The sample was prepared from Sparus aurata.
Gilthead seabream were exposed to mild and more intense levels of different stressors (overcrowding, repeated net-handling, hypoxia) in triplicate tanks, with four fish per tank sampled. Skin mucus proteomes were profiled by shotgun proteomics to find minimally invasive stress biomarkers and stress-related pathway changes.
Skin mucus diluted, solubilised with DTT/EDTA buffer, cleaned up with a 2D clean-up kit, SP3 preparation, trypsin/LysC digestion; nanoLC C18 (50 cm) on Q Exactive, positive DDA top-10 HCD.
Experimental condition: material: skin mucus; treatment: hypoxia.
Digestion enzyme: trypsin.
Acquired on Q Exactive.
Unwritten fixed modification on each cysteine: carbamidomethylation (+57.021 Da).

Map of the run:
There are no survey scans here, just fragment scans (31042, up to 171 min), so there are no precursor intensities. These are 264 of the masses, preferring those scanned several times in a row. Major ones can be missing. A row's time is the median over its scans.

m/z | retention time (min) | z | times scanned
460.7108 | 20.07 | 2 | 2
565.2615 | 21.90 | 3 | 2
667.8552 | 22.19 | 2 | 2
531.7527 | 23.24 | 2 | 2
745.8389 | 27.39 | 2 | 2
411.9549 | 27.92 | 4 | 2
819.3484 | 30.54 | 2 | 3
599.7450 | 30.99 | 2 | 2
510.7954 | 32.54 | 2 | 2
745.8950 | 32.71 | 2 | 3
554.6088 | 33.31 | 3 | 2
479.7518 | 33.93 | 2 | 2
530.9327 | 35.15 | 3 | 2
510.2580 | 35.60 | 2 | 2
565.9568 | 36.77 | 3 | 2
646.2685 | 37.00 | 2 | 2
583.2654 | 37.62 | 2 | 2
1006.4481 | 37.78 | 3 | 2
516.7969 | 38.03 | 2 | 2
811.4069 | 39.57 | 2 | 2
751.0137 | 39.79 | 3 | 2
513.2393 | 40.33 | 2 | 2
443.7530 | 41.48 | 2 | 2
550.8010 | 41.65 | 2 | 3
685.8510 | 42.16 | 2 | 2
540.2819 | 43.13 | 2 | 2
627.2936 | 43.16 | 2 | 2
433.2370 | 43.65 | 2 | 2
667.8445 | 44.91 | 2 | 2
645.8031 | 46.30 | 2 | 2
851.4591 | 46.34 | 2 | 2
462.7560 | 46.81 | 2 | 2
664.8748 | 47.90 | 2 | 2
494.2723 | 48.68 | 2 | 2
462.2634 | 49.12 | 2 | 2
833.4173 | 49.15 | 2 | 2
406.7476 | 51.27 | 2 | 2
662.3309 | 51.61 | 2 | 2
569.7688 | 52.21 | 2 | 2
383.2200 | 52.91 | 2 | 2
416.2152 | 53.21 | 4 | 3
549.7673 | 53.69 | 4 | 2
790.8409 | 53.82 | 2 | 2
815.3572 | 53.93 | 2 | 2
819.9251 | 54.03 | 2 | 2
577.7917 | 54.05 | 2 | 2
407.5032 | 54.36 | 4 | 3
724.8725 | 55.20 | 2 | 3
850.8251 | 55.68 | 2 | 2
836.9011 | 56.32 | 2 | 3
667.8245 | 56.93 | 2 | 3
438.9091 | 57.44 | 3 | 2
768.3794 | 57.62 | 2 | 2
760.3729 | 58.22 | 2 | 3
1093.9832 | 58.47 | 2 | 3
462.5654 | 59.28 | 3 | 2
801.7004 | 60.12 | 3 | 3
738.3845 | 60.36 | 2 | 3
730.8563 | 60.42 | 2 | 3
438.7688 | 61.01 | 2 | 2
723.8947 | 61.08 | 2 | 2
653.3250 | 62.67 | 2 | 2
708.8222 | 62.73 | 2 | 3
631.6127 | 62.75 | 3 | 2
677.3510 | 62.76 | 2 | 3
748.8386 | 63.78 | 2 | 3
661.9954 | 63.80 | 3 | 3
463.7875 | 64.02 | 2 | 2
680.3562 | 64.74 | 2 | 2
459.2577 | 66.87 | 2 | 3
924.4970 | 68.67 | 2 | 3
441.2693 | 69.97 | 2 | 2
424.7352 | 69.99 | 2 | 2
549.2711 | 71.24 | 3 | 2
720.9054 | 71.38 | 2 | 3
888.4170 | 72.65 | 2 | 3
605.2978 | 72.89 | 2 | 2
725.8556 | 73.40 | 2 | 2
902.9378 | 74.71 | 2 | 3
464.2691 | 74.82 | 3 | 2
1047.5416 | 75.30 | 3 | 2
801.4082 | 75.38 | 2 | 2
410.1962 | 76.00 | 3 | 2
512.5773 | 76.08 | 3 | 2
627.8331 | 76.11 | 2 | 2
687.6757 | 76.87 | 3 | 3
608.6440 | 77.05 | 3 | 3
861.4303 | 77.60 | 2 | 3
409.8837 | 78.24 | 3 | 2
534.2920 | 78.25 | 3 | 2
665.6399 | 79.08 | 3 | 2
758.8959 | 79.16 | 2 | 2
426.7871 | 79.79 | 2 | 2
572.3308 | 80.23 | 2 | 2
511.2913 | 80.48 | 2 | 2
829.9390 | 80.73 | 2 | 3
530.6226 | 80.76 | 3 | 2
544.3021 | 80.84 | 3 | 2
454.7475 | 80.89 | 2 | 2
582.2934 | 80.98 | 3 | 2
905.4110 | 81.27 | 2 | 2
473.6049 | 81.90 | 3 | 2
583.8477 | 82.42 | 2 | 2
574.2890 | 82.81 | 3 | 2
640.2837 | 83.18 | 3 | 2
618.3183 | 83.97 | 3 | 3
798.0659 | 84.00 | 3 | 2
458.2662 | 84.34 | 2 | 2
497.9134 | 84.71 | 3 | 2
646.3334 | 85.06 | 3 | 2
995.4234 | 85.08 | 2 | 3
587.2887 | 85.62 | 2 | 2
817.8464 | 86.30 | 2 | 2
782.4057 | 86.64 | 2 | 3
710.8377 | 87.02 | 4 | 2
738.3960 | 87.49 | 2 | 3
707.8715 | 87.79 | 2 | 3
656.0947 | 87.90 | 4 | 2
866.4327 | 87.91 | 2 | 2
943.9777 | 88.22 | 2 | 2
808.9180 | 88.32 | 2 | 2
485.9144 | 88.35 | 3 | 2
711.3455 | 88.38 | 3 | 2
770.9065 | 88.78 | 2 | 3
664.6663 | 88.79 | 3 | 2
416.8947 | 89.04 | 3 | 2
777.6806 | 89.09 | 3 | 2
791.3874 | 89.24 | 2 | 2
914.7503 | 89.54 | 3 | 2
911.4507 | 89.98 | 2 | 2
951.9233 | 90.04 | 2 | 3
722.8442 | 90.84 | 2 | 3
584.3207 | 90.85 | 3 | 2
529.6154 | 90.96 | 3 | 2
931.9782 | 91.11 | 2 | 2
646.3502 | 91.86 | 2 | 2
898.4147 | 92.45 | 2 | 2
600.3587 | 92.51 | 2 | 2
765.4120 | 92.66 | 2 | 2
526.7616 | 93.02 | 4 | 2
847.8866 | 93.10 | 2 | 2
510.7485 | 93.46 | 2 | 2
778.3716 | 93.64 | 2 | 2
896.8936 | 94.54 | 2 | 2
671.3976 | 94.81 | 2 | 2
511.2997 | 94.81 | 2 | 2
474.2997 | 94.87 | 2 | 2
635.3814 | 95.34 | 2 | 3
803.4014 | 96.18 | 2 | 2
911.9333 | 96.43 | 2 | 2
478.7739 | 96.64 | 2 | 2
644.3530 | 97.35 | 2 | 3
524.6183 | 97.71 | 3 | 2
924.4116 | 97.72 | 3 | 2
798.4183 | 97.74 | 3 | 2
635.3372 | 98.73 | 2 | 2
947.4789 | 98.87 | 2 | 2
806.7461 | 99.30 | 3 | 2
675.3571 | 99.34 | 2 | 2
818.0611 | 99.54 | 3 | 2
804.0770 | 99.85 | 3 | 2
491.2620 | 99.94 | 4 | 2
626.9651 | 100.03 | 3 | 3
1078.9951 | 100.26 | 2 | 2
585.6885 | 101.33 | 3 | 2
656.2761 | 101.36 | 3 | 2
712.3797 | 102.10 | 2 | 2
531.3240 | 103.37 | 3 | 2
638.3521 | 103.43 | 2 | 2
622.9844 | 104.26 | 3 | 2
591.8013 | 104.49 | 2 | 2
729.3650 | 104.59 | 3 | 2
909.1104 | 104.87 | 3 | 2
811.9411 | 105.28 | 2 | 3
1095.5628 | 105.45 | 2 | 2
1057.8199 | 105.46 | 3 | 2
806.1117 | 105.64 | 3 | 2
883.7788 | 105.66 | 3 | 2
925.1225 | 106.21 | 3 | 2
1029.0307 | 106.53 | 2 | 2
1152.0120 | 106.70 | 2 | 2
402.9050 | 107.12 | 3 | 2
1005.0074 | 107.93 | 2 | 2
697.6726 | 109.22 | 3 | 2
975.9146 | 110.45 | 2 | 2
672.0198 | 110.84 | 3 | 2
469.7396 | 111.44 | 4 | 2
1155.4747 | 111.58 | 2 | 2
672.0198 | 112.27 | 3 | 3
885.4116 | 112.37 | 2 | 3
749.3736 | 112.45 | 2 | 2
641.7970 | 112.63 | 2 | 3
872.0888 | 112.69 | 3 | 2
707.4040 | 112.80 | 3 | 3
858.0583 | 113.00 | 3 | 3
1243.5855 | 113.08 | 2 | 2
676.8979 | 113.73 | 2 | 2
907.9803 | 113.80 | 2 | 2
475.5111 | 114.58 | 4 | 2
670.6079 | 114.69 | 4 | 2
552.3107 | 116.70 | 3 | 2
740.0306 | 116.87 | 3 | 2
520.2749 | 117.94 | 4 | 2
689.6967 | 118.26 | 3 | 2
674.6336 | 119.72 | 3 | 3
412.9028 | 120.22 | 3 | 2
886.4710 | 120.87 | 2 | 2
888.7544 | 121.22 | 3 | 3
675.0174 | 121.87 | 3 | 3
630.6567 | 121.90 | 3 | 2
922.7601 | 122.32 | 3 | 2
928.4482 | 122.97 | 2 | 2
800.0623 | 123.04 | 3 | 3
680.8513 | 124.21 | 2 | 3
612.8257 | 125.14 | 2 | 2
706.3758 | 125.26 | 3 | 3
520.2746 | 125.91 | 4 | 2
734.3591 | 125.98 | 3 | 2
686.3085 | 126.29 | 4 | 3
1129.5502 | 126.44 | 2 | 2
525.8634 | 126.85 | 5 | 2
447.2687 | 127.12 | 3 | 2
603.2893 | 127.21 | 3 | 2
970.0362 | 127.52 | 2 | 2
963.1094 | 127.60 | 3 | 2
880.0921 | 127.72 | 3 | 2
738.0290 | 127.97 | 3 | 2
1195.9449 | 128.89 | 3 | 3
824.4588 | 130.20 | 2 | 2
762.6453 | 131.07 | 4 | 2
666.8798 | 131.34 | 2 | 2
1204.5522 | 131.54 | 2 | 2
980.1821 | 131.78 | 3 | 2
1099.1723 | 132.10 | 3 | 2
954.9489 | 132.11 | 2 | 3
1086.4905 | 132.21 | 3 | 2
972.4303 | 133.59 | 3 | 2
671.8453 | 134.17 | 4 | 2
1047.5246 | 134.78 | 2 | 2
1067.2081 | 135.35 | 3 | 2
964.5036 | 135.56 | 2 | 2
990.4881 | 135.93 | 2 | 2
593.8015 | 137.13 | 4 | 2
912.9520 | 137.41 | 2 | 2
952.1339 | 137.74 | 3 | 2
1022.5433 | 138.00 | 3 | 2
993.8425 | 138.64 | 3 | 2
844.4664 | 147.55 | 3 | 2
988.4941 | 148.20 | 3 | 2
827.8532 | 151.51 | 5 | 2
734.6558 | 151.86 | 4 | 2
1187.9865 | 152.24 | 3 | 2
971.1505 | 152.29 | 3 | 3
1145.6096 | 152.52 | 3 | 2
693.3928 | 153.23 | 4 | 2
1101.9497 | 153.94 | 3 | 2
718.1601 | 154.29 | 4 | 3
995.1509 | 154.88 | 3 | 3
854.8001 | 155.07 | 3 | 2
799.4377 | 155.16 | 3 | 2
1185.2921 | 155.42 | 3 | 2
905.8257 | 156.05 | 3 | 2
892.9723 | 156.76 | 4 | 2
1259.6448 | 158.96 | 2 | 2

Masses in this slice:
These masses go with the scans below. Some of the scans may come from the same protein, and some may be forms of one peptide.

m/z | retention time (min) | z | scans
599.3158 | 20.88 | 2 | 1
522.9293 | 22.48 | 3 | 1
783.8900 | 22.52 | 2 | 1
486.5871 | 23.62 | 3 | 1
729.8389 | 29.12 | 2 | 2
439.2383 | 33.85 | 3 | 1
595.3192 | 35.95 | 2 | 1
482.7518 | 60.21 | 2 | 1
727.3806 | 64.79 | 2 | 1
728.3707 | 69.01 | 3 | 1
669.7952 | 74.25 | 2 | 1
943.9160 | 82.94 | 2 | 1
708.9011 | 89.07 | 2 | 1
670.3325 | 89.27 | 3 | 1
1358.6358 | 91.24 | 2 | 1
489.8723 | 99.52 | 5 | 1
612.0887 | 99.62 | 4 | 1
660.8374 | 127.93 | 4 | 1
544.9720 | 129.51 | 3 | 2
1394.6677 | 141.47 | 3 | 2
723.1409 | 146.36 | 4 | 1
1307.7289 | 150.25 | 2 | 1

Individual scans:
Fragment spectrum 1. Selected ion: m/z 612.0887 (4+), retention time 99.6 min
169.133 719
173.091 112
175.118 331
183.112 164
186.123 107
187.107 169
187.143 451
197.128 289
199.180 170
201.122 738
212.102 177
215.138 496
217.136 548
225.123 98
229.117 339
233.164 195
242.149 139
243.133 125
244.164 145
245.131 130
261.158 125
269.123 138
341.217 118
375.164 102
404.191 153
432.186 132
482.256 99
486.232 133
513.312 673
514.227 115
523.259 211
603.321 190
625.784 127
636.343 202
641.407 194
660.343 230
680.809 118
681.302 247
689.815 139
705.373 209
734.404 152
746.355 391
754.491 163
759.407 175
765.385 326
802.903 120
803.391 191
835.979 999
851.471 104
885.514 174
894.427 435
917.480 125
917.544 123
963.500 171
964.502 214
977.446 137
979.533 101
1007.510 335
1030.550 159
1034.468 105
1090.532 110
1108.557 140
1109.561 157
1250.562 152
Call: IMGPNYVPGKKDDLYLKPIQR (confidence 90%)
Protein: Elongation factor 2 (EEF2, A0A671UK57)
What each peak is:
175.118	y1
217.136	a2
245.131	b2
269.123	internal-GPN
375.164	internal-PNY
432.186	internal-GPNY
513.312	y4
641.407	y5
734.404	y19+++
754.491	y6
835.979	y14++
885.514	y15++

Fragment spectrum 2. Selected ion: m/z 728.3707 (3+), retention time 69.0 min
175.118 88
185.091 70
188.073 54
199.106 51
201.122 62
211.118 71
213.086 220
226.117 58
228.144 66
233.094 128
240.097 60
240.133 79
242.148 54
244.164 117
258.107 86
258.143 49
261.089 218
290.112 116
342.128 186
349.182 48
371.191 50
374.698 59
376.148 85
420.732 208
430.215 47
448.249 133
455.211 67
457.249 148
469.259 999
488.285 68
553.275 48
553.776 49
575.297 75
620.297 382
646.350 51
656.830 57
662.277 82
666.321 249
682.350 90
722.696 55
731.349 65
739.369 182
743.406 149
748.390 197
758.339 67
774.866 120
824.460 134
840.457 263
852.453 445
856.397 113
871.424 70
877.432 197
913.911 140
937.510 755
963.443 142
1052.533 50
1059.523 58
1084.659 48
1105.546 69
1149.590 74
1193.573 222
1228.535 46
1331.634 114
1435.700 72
Call: ARPLEDGLPEDIEKGDVSSR (confidence 99%)
Protein: Elongation factor 2 (EEF2, A0A671UK57)
What each peak is:
175.118	y1
211.118	b2-NH3
228.144	b2
342.128	internal-PED
349.182	y3
374.698	y7++
430.215	y8-H2O++
448.249	y4
455.211	internal-PLED
553.275	y10++
553.776	y10++ M+1
620.297	y6
666.321	y12++
682.350	b6
722.696	precursor-NH3+++
739.369	b7
748.390	y7
824.460	a8
852.453	b8
877.432	y8
1105.546	y10
1193.573	b11
1331.634	y12
1435.700	b13
Probably mixed in: GSYPDPPPSAPFPK, charge 2, m/z 728.86; its peaks: y2 244.164, y4 488.285, y6 646.350, y7 743.406, y8 840.457, y9 937.510, y10 1052.533, y11 1149.590

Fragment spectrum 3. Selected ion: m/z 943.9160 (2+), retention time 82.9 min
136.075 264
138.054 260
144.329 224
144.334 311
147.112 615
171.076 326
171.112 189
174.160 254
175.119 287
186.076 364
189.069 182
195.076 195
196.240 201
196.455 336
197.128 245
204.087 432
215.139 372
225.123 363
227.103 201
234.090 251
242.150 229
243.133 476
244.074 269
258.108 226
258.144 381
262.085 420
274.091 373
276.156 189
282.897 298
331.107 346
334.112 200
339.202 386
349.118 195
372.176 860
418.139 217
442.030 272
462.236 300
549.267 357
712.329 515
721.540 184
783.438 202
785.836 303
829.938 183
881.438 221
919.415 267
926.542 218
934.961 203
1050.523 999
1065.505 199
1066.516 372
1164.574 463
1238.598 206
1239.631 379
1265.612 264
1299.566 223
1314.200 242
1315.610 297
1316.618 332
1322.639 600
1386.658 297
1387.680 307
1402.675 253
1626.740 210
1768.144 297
Call: CTSSEGTNPLQYSWEK (confidence 99%)
Protein: CXADR Ig-like cell adhesion molecule (CXADR, A0A671VF87)
What each peak is:
136.075	Y immonium
147.112	y1
234.090	a2
244.074	b2-H2O
258.144	y2-H2O
262.085	b2
276.156	y2
331.107	b3-H2O
339.202	internal-PLQ
349.118	b3
418.139	b4-H2O
462.236	y3
549.267	y4
712.329	y5
1050.523	y8
1164.574	y9
1265.612	y10
1322.639	y11

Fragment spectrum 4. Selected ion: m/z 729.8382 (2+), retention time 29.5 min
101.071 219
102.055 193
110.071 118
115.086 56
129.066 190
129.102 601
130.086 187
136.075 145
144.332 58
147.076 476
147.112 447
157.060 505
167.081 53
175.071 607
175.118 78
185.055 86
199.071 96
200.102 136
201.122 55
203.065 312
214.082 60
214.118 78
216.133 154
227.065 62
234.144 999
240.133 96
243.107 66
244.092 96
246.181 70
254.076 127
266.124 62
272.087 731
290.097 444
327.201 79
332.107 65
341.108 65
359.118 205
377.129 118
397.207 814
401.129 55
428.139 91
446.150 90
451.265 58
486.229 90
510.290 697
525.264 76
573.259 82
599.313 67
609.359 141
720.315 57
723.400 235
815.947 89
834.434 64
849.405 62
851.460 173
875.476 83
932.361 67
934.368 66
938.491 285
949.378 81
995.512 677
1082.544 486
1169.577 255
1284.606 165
Call: SSDSSGSQNVLYSK (confidence 99%)
Protein: Desmoglein-2-like (LOC115592030, A0A671UTI0)
What each peak is:
101.071	Q immonium
129.102	y1-H2O
130.086	y1-NH3
136.075	Y immonium
147.076	a2
147.112	y1
157.060	b2-H2O
175.071	b2
185.055	internal-SD-H2O
203.065	internal-SD
214.118	internal-NV
216.133	y2-H2O
234.144	y2
243.107	internal-QN
272.087	b3-H2O
290.097	b3
327.201	internal-NVL
359.118	b4-H2O
377.129	b4
397.207	y3
446.150	b5-H2O
510.290	y4
609.359	y5
723.400	y6
834.434	y7-NH3
851.460	y7
932.361	b10-NH3
938.491	y8
949.378	b10
995.512	y9
1082.544	y10
1169.577	y11
1284.606	y12

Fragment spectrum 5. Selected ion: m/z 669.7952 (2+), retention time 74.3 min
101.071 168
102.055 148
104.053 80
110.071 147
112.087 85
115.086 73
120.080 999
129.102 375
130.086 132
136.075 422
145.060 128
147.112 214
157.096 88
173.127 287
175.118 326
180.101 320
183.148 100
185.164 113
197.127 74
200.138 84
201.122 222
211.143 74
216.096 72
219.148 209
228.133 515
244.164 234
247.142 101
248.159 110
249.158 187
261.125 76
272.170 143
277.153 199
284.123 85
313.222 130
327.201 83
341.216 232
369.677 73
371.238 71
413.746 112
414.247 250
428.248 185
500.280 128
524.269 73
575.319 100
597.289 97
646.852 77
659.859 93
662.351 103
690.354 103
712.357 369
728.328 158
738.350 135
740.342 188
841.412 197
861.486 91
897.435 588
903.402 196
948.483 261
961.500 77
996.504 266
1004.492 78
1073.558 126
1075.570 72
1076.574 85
Call: SGSGFYSEFETK (confidence 99%)
Protein: a variant or close relative of Desmoglein-2-like (LOC115592030, A0A671UTI0)
What each peak is:
102.055	E immonium
120.080	F immonium
129.102	y1-H2O
130.086	y1-NH3
136.075	Y immonium
145.060	b2
147.112	y1
248.159	y2
524.269	y4
740.342	y6
903.402	y7
Probably mixed in: GGLLVGQPDEVPR, charge 2, m/z 668.87; its peaks: y1 175.118, b3 228.133, y2 272.170, b4 341.216, y3 371.238, y4 500.280, y6 712.357, y8 897.435, y9 996.504

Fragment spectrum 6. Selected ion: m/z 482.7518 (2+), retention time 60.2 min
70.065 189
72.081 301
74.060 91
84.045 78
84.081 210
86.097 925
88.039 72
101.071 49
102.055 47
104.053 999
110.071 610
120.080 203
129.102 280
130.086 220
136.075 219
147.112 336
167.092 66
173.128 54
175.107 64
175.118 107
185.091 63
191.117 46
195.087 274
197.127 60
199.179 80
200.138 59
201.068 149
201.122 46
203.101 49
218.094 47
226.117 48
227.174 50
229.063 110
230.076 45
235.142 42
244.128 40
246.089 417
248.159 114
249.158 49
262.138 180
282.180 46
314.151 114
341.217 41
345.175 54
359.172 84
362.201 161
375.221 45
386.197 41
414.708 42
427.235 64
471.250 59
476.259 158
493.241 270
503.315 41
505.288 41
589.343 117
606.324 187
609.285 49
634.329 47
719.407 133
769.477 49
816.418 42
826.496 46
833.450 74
Call: MNLLMNTK (confidence 99%)
Protein: Envoplakin a (evpla, A0A671YGU6)
What each peak is:
74.060	T immonium
84.081	K-NH3 immonium
86.097	L/I immonium
104.053	M immonium
129.102	y1-H2O
130.086	y1-NH3
147.112	y1
199.179	internal-LL-CO
218.094	a2
227.174	internal-LL
229.063	b2-NH3
246.089	b2
248.159	y2
341.217	internal-NLL
345.175	y3-NH3
359.172	b3
362.201	y3
493.241	y4
606.324	y5
719.407	y6
816.418	y7-NH3
833.450	y7
Probably mixed in: HGPLALIDK, charge 2, m/z 482.28; its peaks: b2 195.087, y2 262.138, y3 375.221, b5 476.259, b6 589.343, y7 769.477, y8 826.496

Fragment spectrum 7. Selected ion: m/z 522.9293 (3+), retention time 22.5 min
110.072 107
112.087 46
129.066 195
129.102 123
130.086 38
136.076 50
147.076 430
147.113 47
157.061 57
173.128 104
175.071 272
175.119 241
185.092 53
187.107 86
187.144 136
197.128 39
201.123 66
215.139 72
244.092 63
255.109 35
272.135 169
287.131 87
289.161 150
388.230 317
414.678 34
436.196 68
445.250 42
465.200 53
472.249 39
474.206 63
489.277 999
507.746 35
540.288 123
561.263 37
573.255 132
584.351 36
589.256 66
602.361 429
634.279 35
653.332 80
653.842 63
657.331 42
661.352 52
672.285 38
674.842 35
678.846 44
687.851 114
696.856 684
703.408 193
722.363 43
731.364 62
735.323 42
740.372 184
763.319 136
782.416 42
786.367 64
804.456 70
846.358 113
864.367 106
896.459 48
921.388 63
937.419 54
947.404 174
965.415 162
Call: SSSSREETTLTVNR (confidence 99%)
Protein: Envoplakin a (evpla, A0A671YGU6)
What each peak is:
112.087	R-NH3 immonium
147.076	a2
157.061	b2-H2O
173.128	internal-TV-CO
175.071	b2
175.119	y1
187.144	internal-TL-CO
197.128	internal-TL-H2O
201.123	internal-TV
215.139	internal-TL
244.092	b3-H2O
272.135	y2-NH3
289.161	y2
388.230	y3
472.249	y4-NH3
474.206	b9-H2O++
489.277	y4
584.351	y5-H2O
602.361	y5
634.279	b6
687.851	y12-H2O++
696.856	y12++
703.408	y6
731.364	y13-H2O++
735.323	a7
740.372	y13++
763.319	b7
804.456	y7
846.358	b8-H2O
864.367	b8
937.419	a9
947.404	b9-H2O
965.415	b9

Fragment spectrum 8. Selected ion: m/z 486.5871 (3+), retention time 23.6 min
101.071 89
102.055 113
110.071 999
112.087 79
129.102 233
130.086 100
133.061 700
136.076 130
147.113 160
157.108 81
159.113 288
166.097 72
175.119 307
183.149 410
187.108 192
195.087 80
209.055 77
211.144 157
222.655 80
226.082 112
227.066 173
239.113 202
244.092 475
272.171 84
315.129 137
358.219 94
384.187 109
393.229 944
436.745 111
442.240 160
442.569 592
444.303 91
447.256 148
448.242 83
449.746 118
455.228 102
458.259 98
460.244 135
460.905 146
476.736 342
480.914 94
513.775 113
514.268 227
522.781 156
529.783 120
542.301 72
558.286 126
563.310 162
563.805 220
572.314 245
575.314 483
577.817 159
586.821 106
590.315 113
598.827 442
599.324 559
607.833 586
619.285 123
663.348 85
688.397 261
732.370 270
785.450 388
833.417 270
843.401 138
Call: DQAVEAERDRLR (confidence 99%)
Protein: Envoplakin a (evpla, A0A671YGU6)
What each peak is:
101.071	Q immonium
102.055	E immonium
112.087	R-NH3 immonium
157.108	y1-H2O
175.119	y1
222.655	y3++
226.082	b2-H2O
227.066	b2-NH3
244.092	b2
315.129	b3
358.219	y5++
444.303	y3
448.242	y11+++
449.746	y7-NH3++
458.259	y7++
480.914	precursor-NH3+++
513.775	y8-H2O++
514.268	y8-NH3++
522.781	y8++
542.301	y4-NH3
563.310	y9-H2O++
563.805	y9-NH3++
572.314	y9++
598.827	y10-H2O++
599.324	y10-NH3++
607.833	y10++
663.348	y11-NH3++

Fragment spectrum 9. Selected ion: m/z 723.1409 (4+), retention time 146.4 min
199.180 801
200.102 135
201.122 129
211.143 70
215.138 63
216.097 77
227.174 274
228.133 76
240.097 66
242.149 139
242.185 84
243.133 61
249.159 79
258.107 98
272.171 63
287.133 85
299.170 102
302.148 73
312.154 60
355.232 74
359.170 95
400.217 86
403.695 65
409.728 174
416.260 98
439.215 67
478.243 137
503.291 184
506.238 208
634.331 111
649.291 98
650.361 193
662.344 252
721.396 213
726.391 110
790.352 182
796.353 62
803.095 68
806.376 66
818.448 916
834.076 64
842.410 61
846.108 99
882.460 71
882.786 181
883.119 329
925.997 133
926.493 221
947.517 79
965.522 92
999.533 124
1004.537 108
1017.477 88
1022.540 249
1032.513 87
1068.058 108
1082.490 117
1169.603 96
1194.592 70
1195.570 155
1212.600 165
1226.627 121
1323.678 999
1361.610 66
Call: LLQEGTLHFTGGALKPGFGFPAFSGIAR (confidence 99%)
Protein: Biliverdin reductase A (blvra, A0A671UCA6)
What each peak is:
199.180	a2
215.138	internal-TL
216.097	internal-TGG
227.174	b2
240.097	internal-QE-H2O
242.149	internal-LQ
242.185	internal-LK
258.107	internal-QE
287.133	internal-TGGA
299.170	internal-GGAL
302.148	internal-PGF
355.232	b3
359.170	internal-PGFG
409.728	y8++
416.260	y4
503.291	y5
506.238	internal-PGFGF
650.361	y6
662.344	y13++
721.396	y7
726.391	y14++
818.448	y8
925.997	y19++
926.493	y19++ M+1
965.522	y9
999.533	y20++
1022.540	y10
1068.058	y21++
1169.603	y11
1226.627	y12
1323.678	y13

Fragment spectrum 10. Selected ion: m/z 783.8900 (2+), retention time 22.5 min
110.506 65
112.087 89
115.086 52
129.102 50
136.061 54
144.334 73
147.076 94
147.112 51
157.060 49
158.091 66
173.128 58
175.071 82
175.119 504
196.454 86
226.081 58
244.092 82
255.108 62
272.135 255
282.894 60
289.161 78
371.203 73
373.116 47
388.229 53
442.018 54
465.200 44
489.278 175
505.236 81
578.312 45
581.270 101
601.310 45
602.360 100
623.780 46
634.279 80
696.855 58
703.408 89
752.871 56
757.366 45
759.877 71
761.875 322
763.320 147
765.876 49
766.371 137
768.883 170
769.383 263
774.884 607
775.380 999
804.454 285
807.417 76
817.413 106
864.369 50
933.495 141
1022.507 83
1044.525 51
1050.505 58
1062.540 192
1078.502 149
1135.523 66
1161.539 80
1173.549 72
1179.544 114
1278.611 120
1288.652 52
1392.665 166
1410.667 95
Same neutral mass as scan 7, at another charge and at about the same time. Recurring here: scan 7's y1, y2, y3, y4, y5, y6, y7 and y12++.
Call: SSSSREETTLTVNR (confidence 99%)
Protein: Envoplakin a (evpla, A0A671YGU6)
What each peak is:
112.087	R-NH3 immonium
147.076	a2
157.060	b2-H2O
158.091	y1-NH3
175.071	b2
175.119	y1
244.092	b3-H2O
272.135	y2-NH3
289.161	y2
371.203	y3-NH3
388.229	y3
489.278	y4
505.236	b5
581.270	b11-H2O++
601.310	y10-NH3++
602.360	y5
634.279	b6
696.855	y12++
703.408	y6
763.320	b7
774.884	precursor-H2O++
775.380	precursor-NH3++
804.454	y7
864.369	b8
933.495	y8
1044.525	y9-H2O
1050.505	a10
1062.540	y9
1078.502	b10
1161.539	b11-H2O
1179.544	b11
1278.611	b12
1288.652	y11-NH3
1392.665	b13

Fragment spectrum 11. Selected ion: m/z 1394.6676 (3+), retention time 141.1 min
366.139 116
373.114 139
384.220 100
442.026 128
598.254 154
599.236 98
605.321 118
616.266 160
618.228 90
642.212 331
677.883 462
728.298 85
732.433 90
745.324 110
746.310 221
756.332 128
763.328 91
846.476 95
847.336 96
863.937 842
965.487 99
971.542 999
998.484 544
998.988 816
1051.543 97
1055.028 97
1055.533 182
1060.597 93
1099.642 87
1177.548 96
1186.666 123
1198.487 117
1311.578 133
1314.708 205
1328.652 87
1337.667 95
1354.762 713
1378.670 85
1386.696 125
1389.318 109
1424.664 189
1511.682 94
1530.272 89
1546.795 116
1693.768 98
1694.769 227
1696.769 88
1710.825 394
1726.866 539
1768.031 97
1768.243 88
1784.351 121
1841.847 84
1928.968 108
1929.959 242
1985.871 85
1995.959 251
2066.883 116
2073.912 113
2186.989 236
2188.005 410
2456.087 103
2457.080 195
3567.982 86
Call: SNTGGQAFPQCVFDHWQILPGDPCDPASKPGIVVTETR (confidence 90%)
Protein: Elongation factor 2 (EEF2, A0A671UK57)
What each peak is:
373.114	internal-DPC
384.220	internal-PASK
598.254	b7-H2O
599.236	b7-NH3
605.321	y5
616.266	b7
642.212	internal-PGDPCD
677.883	y13++
745.324	b8-H2O
746.310	b8-NH3
763.328	b8
863.937	y16++
971.542	y9
998.484	y19++
998.988	y19++ M+1
1055.028	y20++
1055.533	y20++ M+1
1099.642	y10
1186.666	y11
1328.652	y24-NH3++
1354.762	y13
1726.866	y16
1995.959	y19
2073.912	b18
2186.989	b19
2188.005	b19 M+1
2456.087	b22
2457.080	b22 M+1

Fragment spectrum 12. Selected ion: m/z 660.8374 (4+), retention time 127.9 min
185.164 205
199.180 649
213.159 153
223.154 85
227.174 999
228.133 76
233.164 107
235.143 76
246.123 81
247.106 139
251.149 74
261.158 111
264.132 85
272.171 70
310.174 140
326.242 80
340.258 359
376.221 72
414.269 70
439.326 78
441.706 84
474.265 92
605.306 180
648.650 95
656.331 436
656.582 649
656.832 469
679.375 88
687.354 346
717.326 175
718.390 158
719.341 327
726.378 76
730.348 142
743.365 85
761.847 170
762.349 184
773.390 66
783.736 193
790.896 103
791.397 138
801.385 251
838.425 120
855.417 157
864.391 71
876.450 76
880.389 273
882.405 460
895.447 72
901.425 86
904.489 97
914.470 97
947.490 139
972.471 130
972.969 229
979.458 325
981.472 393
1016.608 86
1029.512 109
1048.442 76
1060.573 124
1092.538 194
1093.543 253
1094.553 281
Call: QYAIRDALEEGRLTESELQQYK (confidence 90%)
Protein: Envoplakin a (evpla, A0A671YGU6)
What each peak is:
264.132	a2
310.174	y2
656.331	precursor-H2O++++
656.582	precursor-NH3++++
656.832	precursor-NH3++++ M+1
679.375	y5
726.378	y12++
730.348	b6-NH3
783.736	y20+++
790.896	y13++
791.397	y6-NH3
801.385	b7-NH3
855.417	y14++
895.447	y7
914.470	b8-NH3
972.471	b17-H2O++
972.969	b17-NH3++
981.472	b17++
1029.512	b18-NH3++
1093.543	b19-NH3++

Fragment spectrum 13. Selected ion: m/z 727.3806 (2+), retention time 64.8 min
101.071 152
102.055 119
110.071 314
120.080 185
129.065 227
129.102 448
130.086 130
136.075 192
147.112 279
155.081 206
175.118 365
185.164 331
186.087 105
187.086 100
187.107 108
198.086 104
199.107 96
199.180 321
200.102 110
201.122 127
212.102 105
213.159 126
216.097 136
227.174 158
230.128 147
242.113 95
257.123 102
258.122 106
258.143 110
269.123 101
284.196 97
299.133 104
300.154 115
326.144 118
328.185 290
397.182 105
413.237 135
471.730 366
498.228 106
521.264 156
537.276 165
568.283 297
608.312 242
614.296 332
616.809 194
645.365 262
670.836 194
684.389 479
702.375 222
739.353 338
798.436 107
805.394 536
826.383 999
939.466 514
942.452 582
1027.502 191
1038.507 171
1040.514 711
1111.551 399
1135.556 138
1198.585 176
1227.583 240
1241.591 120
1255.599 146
Call: VLDVNDNPPTLEK (confidence 90%)
Protein: Desmoglein-2-like (LOC115592030, A0A671UTI0)
What each peak is:
102.055	E immonium
129.102	y1-H2O
130.086	y1-NH3
147.112	y1
185.164	a2
213.159	b2
258.143	y2-H2O
328.185	b3
684.389	y6
798.436	y7
1027.502	y9
1241.591	y11
Probably mixed in: LLGEVHCGSNVLR, charge 2, m/z 727.38; its peaks: y1 175.118, b2 227.174, b3 284.196, b4 413.237, y6 645.365, y7 805.394, y8 942.452, y11 1227.583

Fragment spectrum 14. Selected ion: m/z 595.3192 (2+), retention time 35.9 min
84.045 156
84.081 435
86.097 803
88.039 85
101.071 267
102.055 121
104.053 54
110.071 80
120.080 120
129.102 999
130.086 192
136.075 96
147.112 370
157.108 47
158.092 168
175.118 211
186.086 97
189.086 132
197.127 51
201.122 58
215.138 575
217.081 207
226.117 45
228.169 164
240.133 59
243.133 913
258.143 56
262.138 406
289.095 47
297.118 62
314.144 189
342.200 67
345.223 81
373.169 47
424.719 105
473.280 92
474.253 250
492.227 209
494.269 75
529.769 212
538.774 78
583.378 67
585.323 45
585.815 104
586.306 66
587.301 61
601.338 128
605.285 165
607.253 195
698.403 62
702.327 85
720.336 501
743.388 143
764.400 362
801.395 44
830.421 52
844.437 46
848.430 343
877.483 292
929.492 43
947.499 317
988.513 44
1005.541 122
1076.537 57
Call: LEVKLDTEDK (confidence 99%)
Protein: Elongation factor 2 (EEF2, A0A671UK57)
What each peak is:
84.045	E-H2O immonium
84.081	K-NH3 immonium
86.097	L/I immonium
88.039	D immonium
102.055	E immonium
129.102	y1-H2O
130.086	y1-NH3
147.112	y1
189.086	internal-DT-CO
215.138	a2
217.081	internal-DT
228.169	internal-VK
243.133	b2
262.138	y2
342.200	b3
373.169	y3-H2O
424.719	y7++
474.253	y8++
492.227	y4
529.769	y9-H2O++
538.774	y9++
583.378	b5
586.306	precursor-H2O++
607.253	y5
698.403	b6
702.327	y6-H2O
720.336	y6
830.421	y7-H2O
848.430	y7
929.492	y8-H2O
947.499	y8
1076.537	y9
Probably mixed in: NAQLYQQAVR, charge 2, m/z 595.82; its peaks: y1 175.118, b2 186.086, b3 314.144, y3 345.223, y4 473.280, y5 601.338, y6 764.400, y7 877.483, y8 1005.541

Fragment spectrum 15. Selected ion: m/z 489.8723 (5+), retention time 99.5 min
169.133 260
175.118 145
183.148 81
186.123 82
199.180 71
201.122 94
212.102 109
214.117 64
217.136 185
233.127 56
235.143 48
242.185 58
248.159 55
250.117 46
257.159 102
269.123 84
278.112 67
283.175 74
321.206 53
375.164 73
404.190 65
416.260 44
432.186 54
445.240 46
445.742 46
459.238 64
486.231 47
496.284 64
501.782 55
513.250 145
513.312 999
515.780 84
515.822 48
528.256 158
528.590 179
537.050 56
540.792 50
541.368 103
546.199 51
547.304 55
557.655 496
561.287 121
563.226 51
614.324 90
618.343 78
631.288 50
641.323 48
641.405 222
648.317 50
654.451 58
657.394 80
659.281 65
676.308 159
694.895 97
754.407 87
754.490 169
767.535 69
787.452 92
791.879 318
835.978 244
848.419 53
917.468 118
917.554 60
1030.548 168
Same neutral mass as scan 1, at another charge and at about the same time. Recurring here: scan 1's y1, y4, y5, y6 and y14++.
Call: IMGPNYVPGKKDDLYLKPIQR (confidence 99%)
Protein: Elongation factor 2 (EEF2, A0A671UK57)
What each peak is:
175.118	y1
186.123	internal-GK
212.102	internal-PN
217.136	a2
242.185	internal-LK
250.117	internal-NY-CO
257.159	y4++
269.123	internal-GPN
278.112	internal-NY
283.175	internal-PGK
321.206	y5++
375.164	internal-PNY
416.260	y3
432.186	internal-GPNY
496.284	y4-NH3
513.250	b5
513.312	y4
515.822	y8++
557.655	y14+++
641.323	internal-PGKKDD
641.405	y5
648.317	a6
659.281	b6-NH3
676.308	b6
694.895	y11++
754.490	y6
787.452	y13++
835.978	y14++
917.554	y7

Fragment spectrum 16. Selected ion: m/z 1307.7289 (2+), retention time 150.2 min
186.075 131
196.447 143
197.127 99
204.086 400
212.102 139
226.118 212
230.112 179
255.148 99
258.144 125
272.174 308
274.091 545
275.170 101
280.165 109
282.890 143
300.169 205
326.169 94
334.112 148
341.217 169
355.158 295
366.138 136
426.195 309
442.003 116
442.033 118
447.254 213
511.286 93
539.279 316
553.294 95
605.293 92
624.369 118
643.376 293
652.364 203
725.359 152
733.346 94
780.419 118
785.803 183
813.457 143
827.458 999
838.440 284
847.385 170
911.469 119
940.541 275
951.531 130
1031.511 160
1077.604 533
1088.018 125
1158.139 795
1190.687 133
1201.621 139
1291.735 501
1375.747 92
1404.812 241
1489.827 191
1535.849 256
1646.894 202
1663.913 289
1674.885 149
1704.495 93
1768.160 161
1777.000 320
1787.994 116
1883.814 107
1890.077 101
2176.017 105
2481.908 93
Call: WLPAGEALLQMITIHLPSPVTAQK (confidence 99%)
Protein: Elongation factor 2 (EEF2, A0A671UK57)
What each peak is:
197.127	internal-PV
226.118	internal-PAG
258.144	y2-NH3
272.174	a2
275.170	y2
300.169	b2
355.158	internal-PAGE
426.195	internal-PAGEA
447.254	y4
539.279	internal-PAGEAL
553.294	internal-PSPVTA
643.376	y6
725.359	b7
827.458	y8
838.440	b8
940.541	y9
951.531	b9
1077.604	y10
1158.139	y22++
1190.687	y11
1291.735	y12
1404.812	y13
1535.849	y14
1646.894	y15-NH3
1663.913	y15
1674.885	b15
1777.000	y16
1787.994	b16
1890.077	y17

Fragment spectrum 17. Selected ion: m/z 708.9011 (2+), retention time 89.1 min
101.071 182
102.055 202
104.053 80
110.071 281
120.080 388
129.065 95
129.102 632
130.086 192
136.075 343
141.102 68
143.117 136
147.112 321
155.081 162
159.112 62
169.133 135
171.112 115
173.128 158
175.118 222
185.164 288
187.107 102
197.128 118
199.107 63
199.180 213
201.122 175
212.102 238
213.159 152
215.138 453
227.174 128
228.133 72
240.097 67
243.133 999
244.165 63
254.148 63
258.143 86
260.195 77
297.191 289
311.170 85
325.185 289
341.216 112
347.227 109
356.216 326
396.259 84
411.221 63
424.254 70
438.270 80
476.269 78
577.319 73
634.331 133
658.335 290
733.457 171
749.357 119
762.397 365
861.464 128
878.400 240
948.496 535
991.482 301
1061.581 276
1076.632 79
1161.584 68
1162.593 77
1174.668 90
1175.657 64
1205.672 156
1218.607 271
Call: LEIISVGQTSIEK (confidence 99%)
Protein: CXADR Ig-like cell adhesion molecule (CXADR, A0A671VF87)
What each peak is:
101.071	Q immonium
102.055	E immonium
129.102	y1-H2O
130.086	y1-NH3
147.112	y1
215.138	a2
243.133	b2
258.143	y2-H2O
356.216	b3
476.269	y4
577.319	y5
762.397	y7
861.464	y8
948.496	y9
1061.581	y10
1174.668	y11

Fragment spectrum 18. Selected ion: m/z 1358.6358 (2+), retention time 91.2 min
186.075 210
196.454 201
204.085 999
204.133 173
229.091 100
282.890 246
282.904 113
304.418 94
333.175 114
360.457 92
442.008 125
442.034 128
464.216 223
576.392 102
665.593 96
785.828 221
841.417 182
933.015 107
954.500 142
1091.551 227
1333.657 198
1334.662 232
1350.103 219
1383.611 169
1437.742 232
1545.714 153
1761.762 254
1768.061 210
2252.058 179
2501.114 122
Call: SGVQGGGANLIHAGNPSGSQTMMVMEGK selected as M+1 (confidence 90%)
Protein: Desmoglein-2-like (LOC115592030, A0A671UTI0)
What each peak is:
204.133	y2
333.175	y3
464.216	y4
841.417	b10
954.500	b11
1091.551	b12
1333.657	b15
1334.662	b15 M+1
1761.762	y17
2252.058	b24

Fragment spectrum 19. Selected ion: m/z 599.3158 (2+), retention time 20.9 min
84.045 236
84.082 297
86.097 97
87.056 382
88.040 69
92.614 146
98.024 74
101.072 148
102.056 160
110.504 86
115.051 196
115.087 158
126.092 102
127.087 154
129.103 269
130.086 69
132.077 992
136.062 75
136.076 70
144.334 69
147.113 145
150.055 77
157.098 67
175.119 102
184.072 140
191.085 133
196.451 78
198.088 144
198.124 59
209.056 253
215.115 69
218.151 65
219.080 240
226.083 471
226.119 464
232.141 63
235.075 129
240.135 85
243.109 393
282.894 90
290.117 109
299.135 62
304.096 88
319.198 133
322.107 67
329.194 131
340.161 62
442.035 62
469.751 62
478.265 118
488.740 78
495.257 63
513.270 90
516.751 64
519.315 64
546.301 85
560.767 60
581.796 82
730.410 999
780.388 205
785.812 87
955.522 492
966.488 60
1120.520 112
Call: NQPQPNSITAK (confidence 99%)
Protein: Envoplakin a (evpla, A0A671YGU6)
What each peak is:
84.045	Q-NH3 immonium
84.082	K-NH3 immonium
86.097	L/I immonium
87.056	a1
101.072	Q immonium
129.103	y1-H2O
130.086	y1-NH3
147.113	y1
215.115	a2
218.151	y2
226.083	b2-NH3
243.109	b2
299.135	internal-PNS
319.198	y3
340.161	b3
469.751	y9-NH3++
478.265	y9++
513.270	internal-PNSIT
519.315	y5
730.410	y7
955.522	y9

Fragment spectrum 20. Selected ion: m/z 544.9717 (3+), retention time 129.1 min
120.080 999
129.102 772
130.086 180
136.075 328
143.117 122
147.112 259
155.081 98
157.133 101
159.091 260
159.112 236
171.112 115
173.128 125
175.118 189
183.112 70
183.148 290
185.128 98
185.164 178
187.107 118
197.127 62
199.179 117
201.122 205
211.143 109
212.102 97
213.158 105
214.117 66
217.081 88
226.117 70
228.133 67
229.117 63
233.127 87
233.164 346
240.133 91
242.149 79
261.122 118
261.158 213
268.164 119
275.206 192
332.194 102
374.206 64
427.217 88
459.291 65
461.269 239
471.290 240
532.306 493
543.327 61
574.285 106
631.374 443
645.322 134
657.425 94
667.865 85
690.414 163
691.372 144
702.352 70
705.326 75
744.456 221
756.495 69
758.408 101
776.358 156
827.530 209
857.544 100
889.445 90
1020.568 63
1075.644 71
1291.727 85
Call: MPISEFALLVAGEKK (confidence 99%)
Protein: Envoplakin a (evpla, A0A671YGU6)
What each peak is:
120.080	F immonium
129.102	y1-H2O
130.086	y1-NH3
147.112	y1
228.133	internal-VAG
275.206	y2
332.194	internal-FAL
427.217	internal-PISE
461.269	y4
532.306	y5
574.285	internal-PISEF
631.374	y6
645.322	internal-PISEFA
705.326	b6
744.456	y7
776.358	b7
857.544	y8
889.445	b8
1075.644	y10
1291.727	y12

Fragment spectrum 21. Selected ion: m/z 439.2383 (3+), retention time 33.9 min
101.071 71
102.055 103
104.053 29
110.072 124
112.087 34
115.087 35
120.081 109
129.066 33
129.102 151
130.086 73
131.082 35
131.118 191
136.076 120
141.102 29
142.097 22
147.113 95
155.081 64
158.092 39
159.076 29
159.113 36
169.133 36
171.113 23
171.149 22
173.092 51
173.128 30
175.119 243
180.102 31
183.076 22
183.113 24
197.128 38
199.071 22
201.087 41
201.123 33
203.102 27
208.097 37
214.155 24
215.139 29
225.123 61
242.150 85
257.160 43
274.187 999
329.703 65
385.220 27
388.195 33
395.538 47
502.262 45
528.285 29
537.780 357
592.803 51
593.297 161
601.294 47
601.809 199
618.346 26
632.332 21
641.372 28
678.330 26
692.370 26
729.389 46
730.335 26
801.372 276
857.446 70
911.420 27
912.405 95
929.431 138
Call: IQAESELRDVR (confidence 99%)
Protein: Envoplakin a (evpla, A0A671YGU6)
What each peak is:
101.071	Q immonium
102.055	E immonium
112.087	R-NH3 immonium
158.092	y1-NH3
173.092	internal-AE-CO
175.119	y1
183.076	internal-AE-H2O
201.087	internal-AE
214.155	a2
225.123	b2-NH3
242.150	b2
257.160	y2-NH3
274.187	y2
329.703	y5++
385.220	y6-H2O++
502.262	y8++
528.285	y4-NH3
537.780	y9++
592.803	y10-H2O++
593.297	y10-NH3++
601.809	y10++
641.372	y5-NH3
857.446	y7-NH3

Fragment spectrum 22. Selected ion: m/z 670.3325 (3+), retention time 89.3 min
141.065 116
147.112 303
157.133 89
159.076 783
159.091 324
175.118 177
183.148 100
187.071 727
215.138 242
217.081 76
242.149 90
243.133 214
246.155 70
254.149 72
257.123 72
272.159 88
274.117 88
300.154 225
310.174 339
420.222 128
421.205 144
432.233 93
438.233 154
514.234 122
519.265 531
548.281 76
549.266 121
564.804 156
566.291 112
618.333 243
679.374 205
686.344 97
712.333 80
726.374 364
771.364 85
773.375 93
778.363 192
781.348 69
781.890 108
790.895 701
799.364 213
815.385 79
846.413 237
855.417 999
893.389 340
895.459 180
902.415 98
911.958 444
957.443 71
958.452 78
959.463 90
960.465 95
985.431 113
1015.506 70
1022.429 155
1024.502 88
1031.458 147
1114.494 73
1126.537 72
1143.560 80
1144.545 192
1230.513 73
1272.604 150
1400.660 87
Relative to scan 12, this peptide measures about 631.34 Da lighter. The peaks in common include scan 12's y2, y5, y12++, y13++ and y14++.
Call: DALEEGRLTESELQQYK (confidence 99%)
Protein: Envoplakin a (evpla, A0A671YGU6)
What each peak is:
147.112	y1
159.076	a2
187.071	b2
215.138	internal-LT
217.081	internal-ES
242.149	internal-LQ
243.133	internal-LE
257.123	internal-QQ
272.159	a3
300.154	b3
310.174	y2
420.222	y3-H2O
421.205	y3-NH3
438.233	y3
548.281	y4-H2O
549.266	y4-NH3
566.291	y4
679.374	y5
726.374	y12++
771.364	b7
781.890	y13-H2O++
790.895	y13++
846.413	y14-H2O++
855.417	y14++
911.958	y15++

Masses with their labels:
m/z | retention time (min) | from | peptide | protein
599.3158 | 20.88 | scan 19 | NQPQPNSITAK | evpla
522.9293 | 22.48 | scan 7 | SSSSREETTLTVNR | evpla
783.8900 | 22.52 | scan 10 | SSSSREETTLTVNR | evpla
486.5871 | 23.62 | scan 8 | DQAVEAERDRLR | evpla
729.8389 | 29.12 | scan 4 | SSDSSGSQNVLYSK | Desmoglein-2-like (A0A671UTI0)
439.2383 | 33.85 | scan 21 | IQAESELRDVR | evpla
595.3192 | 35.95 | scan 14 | LEVKLDTEDK | EEF2
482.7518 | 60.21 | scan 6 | MNLLMNTK | evpla
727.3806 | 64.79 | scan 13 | VLDVNDNPPTLEK | Desmoglein-2-like (A0A671UTI0)
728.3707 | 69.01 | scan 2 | ARPLEDGLPEDIEKGDVSSR | EEF2
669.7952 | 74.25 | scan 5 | SGSGFYSEFETK | a variant or close relative of Desmoglein-2-like (A0A671UTI0)
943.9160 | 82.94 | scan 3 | CTSSEGTNPLQYSWEK | CXADR
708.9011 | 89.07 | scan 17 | LEIISVGQTSIEK | CXADR
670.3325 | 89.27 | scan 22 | DALEEGRLTESELQQYK | evpla
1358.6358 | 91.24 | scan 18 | SGVQGGGANLIHAGNPSGSQTMMVMEGK selected as M+1 | Desmoglein-2-like (A0A671UTI0)
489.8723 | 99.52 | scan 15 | IMGPNYVPGKKDDLYLKPIQR | EEF2
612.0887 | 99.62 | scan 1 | IMGPNYVPGKKDDLYLKPIQR | EEF2
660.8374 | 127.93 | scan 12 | QYAIRDALEEGRLTESELQQYK | evpla
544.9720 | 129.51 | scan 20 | MPISEFALLVAGEKK | evpla
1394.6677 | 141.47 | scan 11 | SNTGGQAFPQCVFDHWQILPGDPCDPASKPGIVVTETR | EEF2
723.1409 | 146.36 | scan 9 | LLQEGTLHFTGGALKPGFGFPAFSGIAR | blvra
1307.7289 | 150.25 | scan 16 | WLPAGEALLQMITIHLPSPVTAQK | EEF2

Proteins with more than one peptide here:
- Scans 1, 2, 11, 14, 15 and 16: 5 peptides of Elongation factor 2 (EEF2, A0A671UK57). These scans cover residues 321-330, 345-368, 431-451, 608-627 and 804-841 of its 860 residues.
- Scans 3 and 17: 2 peptides of CXADR Ig-like cell adhesion molecule (CXADR, A0A671VF87). These scans cover residues 23-35 and 166-181 of its 375 residues.
- Scans 4, 5, 13 and 18: 4 peptides of Desmoglein-2-like (LOC115592030, A0A671UTI0) or of its close relatives.
- Scans 6, 7, 8, 10, 12, 19, 20, 21 and 22: 8 peptides of Envoplakin a (evpla, A0A671YGU6). These scans cover residues 1406-1416, 1502-1513, 1537-1558, 1718-1739 and 1743-1768 of its 1991 residues.